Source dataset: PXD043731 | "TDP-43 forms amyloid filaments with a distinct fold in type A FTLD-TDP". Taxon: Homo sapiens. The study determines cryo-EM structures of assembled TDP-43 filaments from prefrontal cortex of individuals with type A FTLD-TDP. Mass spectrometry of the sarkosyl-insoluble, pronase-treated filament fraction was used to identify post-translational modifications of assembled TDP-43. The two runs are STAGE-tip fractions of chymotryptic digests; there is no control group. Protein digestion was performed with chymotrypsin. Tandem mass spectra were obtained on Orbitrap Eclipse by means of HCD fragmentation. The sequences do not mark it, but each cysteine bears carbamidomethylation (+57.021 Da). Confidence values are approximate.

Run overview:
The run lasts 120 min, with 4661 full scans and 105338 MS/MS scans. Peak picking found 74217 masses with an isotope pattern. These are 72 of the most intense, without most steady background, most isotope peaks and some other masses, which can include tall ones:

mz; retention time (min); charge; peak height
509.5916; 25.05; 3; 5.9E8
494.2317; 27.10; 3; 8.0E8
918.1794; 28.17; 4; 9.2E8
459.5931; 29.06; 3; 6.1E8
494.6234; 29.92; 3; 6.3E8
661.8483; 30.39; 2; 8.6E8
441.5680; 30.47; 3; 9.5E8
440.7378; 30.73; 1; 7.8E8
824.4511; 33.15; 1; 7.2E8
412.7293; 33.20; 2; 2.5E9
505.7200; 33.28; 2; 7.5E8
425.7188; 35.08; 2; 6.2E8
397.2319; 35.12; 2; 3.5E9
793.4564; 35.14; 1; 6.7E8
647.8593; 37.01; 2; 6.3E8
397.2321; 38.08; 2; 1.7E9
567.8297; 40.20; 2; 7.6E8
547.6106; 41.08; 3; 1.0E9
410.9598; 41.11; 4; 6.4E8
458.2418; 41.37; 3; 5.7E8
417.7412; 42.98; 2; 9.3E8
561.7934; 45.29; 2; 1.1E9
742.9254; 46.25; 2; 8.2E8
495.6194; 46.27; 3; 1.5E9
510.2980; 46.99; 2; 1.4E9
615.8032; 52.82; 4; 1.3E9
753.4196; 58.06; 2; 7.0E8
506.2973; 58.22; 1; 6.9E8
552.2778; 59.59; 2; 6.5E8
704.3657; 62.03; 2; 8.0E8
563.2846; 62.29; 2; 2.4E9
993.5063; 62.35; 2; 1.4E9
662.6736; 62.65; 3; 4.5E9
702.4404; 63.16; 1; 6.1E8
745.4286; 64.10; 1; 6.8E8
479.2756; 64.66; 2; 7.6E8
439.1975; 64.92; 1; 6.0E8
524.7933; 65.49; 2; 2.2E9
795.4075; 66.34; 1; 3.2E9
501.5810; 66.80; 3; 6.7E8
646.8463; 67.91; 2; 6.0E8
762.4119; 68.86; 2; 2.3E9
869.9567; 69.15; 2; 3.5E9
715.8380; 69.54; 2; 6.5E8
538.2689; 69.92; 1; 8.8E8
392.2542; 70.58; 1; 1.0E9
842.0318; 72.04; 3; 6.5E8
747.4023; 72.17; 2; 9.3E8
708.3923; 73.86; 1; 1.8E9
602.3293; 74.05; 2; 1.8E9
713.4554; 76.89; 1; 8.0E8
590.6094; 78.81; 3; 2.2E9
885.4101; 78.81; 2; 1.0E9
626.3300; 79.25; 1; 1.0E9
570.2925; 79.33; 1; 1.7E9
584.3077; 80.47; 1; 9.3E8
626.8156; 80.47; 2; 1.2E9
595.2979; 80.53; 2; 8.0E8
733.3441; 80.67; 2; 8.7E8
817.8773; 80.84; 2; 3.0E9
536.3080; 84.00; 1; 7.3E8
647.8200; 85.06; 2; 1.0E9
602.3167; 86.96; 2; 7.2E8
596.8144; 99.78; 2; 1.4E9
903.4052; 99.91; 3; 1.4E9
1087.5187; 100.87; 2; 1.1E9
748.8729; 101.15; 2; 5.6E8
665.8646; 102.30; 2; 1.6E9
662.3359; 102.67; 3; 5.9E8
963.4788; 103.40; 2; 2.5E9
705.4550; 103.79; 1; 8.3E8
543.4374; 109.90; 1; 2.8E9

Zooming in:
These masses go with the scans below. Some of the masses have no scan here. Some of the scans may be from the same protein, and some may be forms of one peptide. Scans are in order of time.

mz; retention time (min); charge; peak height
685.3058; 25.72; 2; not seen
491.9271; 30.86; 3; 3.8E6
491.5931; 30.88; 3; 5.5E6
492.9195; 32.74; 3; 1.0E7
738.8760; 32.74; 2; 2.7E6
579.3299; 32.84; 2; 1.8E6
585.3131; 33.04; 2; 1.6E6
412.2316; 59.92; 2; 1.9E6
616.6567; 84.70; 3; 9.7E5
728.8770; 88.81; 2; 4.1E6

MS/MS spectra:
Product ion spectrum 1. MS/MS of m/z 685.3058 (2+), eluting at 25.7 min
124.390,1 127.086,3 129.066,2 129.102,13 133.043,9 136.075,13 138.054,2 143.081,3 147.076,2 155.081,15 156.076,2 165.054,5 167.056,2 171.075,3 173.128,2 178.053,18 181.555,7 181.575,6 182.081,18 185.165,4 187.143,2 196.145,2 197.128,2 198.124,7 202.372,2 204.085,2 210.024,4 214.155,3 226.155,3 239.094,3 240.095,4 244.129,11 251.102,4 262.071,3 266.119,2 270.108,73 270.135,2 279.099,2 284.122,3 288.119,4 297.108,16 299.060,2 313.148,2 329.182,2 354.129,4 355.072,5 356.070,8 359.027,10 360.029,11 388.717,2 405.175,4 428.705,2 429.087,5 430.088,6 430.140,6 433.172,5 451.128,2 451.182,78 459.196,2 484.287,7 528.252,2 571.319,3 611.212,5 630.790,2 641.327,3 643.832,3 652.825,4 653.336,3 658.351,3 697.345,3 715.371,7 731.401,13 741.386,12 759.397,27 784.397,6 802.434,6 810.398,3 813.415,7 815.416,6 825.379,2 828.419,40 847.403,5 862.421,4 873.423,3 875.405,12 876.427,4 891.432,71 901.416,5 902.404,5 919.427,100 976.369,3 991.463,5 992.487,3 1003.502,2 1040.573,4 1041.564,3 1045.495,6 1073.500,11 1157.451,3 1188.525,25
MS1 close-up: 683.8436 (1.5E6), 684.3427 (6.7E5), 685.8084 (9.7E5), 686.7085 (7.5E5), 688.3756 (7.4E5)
Matched peaks: y1 = 182.081; y2 = 297.108; y3 = 354.129; y4 = 451.182; y5 = 611.212; y10 = 1157.451; b4 = 484.287; b5 = 571.319; b6 = 658.351; b7 = 759.397; b8 = 919.427; b10 = 1073.500; b11 = 1188.525; y2-18 = 279.099; y4-18 = 433.172; b6-17 = 641.327; b7-18 = 741.386; b8-18 = 901.416; b8-17 = 902.404; b10-18(2+) = 528.252; a2 = 185.165; a7 = 731.401; a8 = 891.432; int PG-28 = 127.086; int PG = 155.081; int PGD = 270.108; int CPGD = 430.140; imm. C(cam) = 133.043; imm. Y = 136.075
Candidate: LVRDSSTCPGDY (99%)
Source protein: Crk-like protein (CRKL, P46109)

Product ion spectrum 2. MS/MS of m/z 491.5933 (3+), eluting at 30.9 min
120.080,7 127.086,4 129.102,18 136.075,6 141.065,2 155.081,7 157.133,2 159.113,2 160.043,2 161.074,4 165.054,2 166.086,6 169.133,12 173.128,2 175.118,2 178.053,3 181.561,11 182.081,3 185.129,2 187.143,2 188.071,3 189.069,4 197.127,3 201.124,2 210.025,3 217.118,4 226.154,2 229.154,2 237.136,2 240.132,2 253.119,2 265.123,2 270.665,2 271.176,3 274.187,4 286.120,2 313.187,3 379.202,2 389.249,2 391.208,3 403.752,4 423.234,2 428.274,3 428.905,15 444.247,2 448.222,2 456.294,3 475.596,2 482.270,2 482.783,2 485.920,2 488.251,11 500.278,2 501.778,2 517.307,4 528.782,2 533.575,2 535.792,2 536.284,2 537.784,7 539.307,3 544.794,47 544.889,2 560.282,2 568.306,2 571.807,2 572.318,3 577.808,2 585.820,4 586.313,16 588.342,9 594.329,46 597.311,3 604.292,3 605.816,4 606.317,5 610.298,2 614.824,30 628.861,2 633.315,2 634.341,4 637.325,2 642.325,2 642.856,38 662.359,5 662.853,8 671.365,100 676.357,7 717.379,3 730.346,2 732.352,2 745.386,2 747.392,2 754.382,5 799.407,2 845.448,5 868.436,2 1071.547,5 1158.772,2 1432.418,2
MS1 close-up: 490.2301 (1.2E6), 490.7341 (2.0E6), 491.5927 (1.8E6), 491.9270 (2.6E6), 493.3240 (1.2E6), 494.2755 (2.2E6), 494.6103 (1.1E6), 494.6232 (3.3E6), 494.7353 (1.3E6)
Matched peaks: y3 = 389.249; y4 = 517.307; y5 = 588.342; y6 = 717.379; y7 = 845.448; y7(2+) = 423.234; y9(2+) = 544.794; y10(2+) = 594.329; y11(2+) = 642.856; y11(3+) = 428.905; y12(2+) = 671.365; b2 = 189.069; b3 = 286.120; y2-17 = 271.176; y4-17 = 500.278; y9-17 = 1071.547; y9-18(2+) = 535.792; y9-17(2+) = 536.284; y10-17(2+) = 585.820; y11-17(2+) = 634.341; y12-18(2+) = 662.359; y12-17(2+) = 662.853; a2 = 161.074; precursor-17(3+) = 485.920; int GP-28 = 127.086; int GP = 155.081; int PV-28 = 169.133; int PV = 197.127
Candidate: MGPVSRQEAQTRL (99%)
Source protein: Crk-like protein (CRKL, P46109)

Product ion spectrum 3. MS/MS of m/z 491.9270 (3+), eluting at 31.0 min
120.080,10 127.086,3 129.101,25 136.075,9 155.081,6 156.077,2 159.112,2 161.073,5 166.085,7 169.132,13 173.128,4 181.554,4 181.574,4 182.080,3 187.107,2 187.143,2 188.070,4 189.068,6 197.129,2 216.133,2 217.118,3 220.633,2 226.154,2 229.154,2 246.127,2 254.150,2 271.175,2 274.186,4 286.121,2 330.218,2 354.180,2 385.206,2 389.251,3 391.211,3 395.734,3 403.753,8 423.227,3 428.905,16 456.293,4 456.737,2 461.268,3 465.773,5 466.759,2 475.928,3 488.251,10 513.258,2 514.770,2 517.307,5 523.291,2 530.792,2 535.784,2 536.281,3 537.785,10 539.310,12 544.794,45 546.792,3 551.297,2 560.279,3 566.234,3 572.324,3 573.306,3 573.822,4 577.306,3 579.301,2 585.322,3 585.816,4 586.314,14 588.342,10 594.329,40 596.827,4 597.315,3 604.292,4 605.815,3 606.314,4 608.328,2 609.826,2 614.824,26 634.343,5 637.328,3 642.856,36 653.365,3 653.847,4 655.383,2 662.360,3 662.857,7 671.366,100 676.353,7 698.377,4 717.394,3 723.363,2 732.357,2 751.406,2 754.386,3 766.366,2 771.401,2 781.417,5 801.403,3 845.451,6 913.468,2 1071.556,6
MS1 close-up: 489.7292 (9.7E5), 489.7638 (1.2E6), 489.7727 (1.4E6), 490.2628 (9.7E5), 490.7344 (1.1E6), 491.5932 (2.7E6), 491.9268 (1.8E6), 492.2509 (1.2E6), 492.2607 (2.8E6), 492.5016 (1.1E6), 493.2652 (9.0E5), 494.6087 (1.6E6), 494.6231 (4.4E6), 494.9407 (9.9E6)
Matched peaks: y3 = 389.251; y4 = 517.307; y5 = 588.342; y6 = 717.394; y7 = 845.451; y7(2+) = 423.227; y9(2+) = 544.794; y10(2+) = 594.329; y11(2+) = 642.856; y11(3+) = 428.905; y12(2+) = 671.366; b2 = 189.068; b3 = 286.121; y2-17 = 271.175; y9-17 = 1071.556; y9-18(2+) = 535.784; y9-17(2+) = 536.281; y10-18(2+) = 585.322; y10-17(2+) = 585.816; y11-17(2+) = 634.343; y12-18(2+) = 662.360; y12-17(2+) = 662.857; a2 = 161.073; int GP-28 = 127.086; int GP = 155.081; int VS-28 = 159.112; int PV-28 = 169.132; int VS = 187.107; int PV = 197.129; int GPV = 254.150; y10-17(2+) 13C = 586.314
Candidate: MGPVSRQEAQTRL via the M+1 peak (99%)
Source protein: Crk-like protein (CRKL, P46109)

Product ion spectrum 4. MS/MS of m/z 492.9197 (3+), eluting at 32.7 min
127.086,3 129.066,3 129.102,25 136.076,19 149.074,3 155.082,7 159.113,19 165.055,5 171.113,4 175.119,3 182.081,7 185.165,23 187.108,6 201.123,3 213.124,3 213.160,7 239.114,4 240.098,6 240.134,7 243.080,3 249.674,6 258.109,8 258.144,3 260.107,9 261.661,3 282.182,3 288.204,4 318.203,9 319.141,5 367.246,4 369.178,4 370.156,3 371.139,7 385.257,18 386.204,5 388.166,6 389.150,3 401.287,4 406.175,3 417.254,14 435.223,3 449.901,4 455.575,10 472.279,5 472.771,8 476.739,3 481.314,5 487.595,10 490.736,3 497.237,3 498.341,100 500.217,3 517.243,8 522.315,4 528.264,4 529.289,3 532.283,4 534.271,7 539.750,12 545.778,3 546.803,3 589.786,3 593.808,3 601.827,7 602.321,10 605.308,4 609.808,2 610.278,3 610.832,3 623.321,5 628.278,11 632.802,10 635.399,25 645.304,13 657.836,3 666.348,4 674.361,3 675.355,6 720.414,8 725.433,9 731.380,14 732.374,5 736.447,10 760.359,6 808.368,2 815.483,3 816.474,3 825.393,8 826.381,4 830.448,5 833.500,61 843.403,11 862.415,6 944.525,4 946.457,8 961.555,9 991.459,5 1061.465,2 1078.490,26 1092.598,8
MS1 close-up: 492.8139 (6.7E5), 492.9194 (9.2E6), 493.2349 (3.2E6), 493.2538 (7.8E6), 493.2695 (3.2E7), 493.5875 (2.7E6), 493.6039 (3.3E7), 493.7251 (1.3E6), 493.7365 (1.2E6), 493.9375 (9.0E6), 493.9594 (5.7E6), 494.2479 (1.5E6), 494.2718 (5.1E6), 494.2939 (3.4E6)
Matched peaks: y1 = 182.081; y2 = 319.141; y3 = 406.175; y7 = 862.415; y8 = 991.459; y9 = 1078.490; y9(2+) = 539.750; y11(2+) = 632.802; b2 = 213.160; y3-18 = 388.166; y9-17 = 1061.465; b3-18 = 282.182; a2 = 185.165; imm. Y = 136.076
Candidate: VLSVSENSRVSHY (99%)
Source protein: Crk-like protein (CRKL, P46109) (or a close relative)

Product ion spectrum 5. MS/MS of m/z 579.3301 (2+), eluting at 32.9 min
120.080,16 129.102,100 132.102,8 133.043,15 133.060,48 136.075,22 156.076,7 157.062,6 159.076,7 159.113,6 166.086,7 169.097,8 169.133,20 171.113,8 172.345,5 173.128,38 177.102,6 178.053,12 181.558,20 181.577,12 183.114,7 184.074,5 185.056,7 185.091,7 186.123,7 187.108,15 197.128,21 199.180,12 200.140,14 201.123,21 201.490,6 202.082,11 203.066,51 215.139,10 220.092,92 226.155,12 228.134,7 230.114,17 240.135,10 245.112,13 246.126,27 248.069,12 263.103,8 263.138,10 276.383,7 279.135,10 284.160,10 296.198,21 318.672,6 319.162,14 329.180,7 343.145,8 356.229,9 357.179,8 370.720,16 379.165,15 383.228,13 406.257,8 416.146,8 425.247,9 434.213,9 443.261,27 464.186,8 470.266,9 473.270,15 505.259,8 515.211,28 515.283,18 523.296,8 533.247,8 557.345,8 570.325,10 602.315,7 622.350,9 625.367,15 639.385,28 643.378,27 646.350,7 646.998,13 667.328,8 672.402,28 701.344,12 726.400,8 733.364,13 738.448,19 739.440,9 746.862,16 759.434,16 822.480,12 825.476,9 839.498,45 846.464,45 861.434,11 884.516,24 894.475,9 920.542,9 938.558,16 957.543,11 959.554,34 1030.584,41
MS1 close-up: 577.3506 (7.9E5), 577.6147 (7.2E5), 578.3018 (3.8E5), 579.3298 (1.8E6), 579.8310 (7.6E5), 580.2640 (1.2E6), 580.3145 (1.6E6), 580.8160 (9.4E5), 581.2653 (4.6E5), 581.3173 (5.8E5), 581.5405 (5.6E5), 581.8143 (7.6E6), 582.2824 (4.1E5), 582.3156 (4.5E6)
Matched peaks: y1 = 133.060; y2 = 220.092; y3 = 319.162; y5 = 515.283; y6 = 602.315; y9 = 957.543; b2 = 201.123; b4 = 443.261; b6 = 643.378; b7(2+) = 370.720; b8 = 839.498; b9 = 938.558; y2-18 = 202.082; y2-17 = 203.066; y9-18(2+) = 470.266; b2-18 = 183.114; b4-18 = 425.247; b6-18 = 625.367; b8-17 = 822.480; a2 = 173.128; precursor-18(2+) = 570.325; int SPV = 284.160; int PVV = 296.198; int KNL = 356.229; int SPVV = 383.228
Candidate: TVKNLSPVVSN (99%)
Source protein: Paraspeckle component 1 (PSPC1, Q8WXF1)

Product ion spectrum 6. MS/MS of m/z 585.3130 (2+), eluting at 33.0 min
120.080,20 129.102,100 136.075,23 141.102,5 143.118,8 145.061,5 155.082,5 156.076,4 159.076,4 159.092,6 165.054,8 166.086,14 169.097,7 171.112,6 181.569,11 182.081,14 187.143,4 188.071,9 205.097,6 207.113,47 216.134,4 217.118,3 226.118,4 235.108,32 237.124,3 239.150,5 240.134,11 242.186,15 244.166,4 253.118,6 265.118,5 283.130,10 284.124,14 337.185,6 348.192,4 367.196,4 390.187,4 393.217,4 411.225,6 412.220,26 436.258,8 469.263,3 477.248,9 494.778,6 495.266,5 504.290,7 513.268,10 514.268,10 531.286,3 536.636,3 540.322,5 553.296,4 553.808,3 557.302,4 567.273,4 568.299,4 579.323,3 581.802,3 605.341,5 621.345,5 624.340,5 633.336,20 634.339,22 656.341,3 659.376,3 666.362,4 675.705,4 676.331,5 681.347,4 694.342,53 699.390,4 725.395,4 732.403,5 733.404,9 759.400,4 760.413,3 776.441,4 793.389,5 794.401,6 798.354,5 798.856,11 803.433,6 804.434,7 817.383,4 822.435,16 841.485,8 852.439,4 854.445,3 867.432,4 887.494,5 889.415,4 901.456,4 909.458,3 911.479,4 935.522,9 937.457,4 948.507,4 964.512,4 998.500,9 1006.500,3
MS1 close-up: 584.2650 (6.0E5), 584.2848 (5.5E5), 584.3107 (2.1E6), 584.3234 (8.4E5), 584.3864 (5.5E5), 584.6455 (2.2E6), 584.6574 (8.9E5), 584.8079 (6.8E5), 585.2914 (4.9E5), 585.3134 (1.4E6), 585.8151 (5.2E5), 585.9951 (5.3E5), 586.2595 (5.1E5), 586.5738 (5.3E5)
Matched peaks: y1 = 182.081; y2 = 283.130; y3 = 411.225; y6 = 694.342; y7 = 822.435; y8 = 935.522; b2 = 235.108; b3 = 348.192; b7 = 759.400; b8 = 887.494; b9(2+) = 494.778; y2-18 = 265.118; y3-18 = 393.217; y6-18 = 676.331; y7-18 = 804.434; a2 = 207.113; int PGE = 284.124; int KPGE = 412.220; int PGEKT = 513.268; imm. F = 120.080; imm. Y = 136.075
Candidate: SFLKPGEKTY (99%)
Source protein: Paraspeckle component 1 (PSPC1, Q8WXF1)

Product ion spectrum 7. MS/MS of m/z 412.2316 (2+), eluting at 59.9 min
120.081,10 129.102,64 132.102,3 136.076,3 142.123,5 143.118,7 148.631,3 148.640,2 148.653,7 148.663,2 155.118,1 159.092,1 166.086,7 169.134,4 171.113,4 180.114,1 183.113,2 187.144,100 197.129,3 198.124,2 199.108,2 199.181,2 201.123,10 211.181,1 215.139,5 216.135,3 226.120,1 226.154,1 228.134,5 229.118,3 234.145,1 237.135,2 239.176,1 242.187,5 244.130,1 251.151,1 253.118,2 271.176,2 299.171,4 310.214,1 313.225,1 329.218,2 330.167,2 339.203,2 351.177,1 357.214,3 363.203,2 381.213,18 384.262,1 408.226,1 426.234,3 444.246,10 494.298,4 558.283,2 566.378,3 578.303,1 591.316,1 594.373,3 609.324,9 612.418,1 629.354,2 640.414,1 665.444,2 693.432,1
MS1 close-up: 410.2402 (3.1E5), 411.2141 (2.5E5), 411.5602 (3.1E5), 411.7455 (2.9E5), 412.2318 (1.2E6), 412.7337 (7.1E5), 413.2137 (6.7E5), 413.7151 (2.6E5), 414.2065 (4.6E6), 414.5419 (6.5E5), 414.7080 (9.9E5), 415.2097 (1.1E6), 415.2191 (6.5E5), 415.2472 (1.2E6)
Matched peaks: y1 = 166.086; y2 = 253.118; y3 = 381.213; y4 = 494.298; y5 = 609.324; b2 = 215.139; b3 = 330.167; y3-18 = 363.203; y5-18 = 591.316; b2-18 = 197.129; a2 = 187.144; int KS-18 = 198.124; int ID-28 = 201.123; int KS = 216.135; int ID = 229.118; int IK = 242.187; int IKS = 329.218; int DIK = 357.214; int DIKS = 444.246; imm. F = 120.081
Candidate: TIDIKSF (99%)
Source protein: Paraspeckle component 1 (PSPC1, Q8WXF1)

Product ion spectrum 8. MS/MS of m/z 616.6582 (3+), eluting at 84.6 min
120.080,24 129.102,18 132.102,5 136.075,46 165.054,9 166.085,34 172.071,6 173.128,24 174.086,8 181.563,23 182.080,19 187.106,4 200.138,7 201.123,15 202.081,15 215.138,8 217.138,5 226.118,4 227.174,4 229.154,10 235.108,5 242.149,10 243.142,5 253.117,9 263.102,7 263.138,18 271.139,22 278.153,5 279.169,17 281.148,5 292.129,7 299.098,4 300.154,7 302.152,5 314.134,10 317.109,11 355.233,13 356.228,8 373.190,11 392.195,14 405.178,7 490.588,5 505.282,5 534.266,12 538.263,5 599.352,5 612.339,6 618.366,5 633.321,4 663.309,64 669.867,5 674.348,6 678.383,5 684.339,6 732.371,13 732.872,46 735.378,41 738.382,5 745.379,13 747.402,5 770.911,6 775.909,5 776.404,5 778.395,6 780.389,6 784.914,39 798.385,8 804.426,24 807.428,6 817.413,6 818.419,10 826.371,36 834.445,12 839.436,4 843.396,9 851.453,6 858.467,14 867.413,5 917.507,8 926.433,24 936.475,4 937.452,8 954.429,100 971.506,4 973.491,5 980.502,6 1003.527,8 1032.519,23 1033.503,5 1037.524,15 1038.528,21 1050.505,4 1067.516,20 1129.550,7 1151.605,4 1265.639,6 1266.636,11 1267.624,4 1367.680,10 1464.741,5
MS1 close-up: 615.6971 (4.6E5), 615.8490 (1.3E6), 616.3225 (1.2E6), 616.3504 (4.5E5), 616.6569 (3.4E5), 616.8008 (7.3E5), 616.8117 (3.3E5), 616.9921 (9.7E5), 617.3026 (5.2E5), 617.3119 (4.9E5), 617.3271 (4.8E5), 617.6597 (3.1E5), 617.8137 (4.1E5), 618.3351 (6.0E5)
Matched peaks: y1 = 132.102; y6 = 807.428; y7 = 936.475; y8 = 1037.524; y10 = 1265.639; y10(2+) = 633.321; y12(2+) = 732.371; b3 = 271.139; b14(2+) = 780.389; y3-17(2+) = 200.138; a2 = 129.102; a3 = 243.142; imm. F = 120.080; y12(2+) 13C = 732.872; y8 13C = 1038.528; y10 13C = 1266.636
Candidate: VGNLPTDITEEDFKRL via the M+1 peak (90%)
Source protein: Paraspeckle component 1 (PSPC1, Q8WXF1)

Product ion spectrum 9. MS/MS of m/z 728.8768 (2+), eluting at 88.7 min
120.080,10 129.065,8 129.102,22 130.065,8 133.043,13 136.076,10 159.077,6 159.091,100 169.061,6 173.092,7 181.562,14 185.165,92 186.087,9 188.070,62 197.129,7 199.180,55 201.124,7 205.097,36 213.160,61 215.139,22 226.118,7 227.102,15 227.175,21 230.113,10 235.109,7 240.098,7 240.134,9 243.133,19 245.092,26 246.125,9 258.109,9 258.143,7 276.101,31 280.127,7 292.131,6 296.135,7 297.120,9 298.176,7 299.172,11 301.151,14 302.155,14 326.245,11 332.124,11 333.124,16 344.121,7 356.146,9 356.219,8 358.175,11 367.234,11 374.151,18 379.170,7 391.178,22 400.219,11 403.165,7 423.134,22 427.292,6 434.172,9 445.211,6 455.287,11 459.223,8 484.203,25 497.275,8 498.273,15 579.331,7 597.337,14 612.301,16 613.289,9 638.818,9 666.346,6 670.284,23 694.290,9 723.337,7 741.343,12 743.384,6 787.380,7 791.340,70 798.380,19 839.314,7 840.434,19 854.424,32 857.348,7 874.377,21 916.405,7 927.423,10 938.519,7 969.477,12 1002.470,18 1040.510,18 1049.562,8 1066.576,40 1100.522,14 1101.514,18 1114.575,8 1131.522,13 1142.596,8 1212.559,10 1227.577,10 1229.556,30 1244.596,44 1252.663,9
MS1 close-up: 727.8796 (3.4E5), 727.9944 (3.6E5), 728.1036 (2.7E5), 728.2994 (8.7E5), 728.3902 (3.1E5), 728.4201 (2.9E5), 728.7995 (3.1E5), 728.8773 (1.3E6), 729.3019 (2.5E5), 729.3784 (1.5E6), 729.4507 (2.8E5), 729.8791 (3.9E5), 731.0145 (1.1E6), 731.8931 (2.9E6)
Matched peaks: y1 = 205.097; y2 = 391.178; y6 = 874.377; y7 = 1002.470; y8 = 1131.522; y9 = 1244.596; b2 = 213.160; b3 = 326.245; b4 = 455.287; b8 = 938.519; b9 = 1066.576; b10 = 1252.663; y6-17 = 857.348; y9-17 = 1227.577; b9-17 = 1049.562; a2 = 185.165; a4 = 427.292; int PEE = 356.146; int IIE = 356.219; int PEEQ = 484.203; int PEEQW = 670.284; imm. W = 159.091
Candidate: VIIEKPEEQWW (99%)
Source protein: Crk-like protein (CRKL, P46109)

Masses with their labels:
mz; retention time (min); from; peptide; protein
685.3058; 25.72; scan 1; LVRDSSTCPGDY; CRKL
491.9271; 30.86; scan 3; MGPVSRQEAQTRL via the M+1 peak; CRKL
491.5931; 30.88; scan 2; MGPVSRQEAQTRL; CRKL
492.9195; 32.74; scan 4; VLSVSENSRVSHY; CRKL (or a close relative)
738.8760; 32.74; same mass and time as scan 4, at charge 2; VLSVSENSRVSHY; CRKL (or a close relative)
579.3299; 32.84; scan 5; TVKNLSPVVSN; PSPC1
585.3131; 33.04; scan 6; SFLKPGEKTY; PSPC1
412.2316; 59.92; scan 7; TIDIKSF; PSPC1
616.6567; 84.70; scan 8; VGNLPTDITEEDFKRL via the M+1 peak; PSPC1
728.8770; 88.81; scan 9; VIIEKPEEQWW; CRKL

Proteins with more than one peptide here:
- Scans 1, 2, 3, 4 and 9: 4 peptides of Crk-like protein (CRKL, P46109). These scans cover residues 16-28, 37-61 and 151-161 of its 303 residues. 1 of the peptides could also come from a close relative.
- Scans 5, 6, 7 and 8: 4 peptides of Paraspeckle component 1 (PSPC1, Q8WXF1). These scans cover residues 64-78, 86-101 and 159-169 of its 523 residues.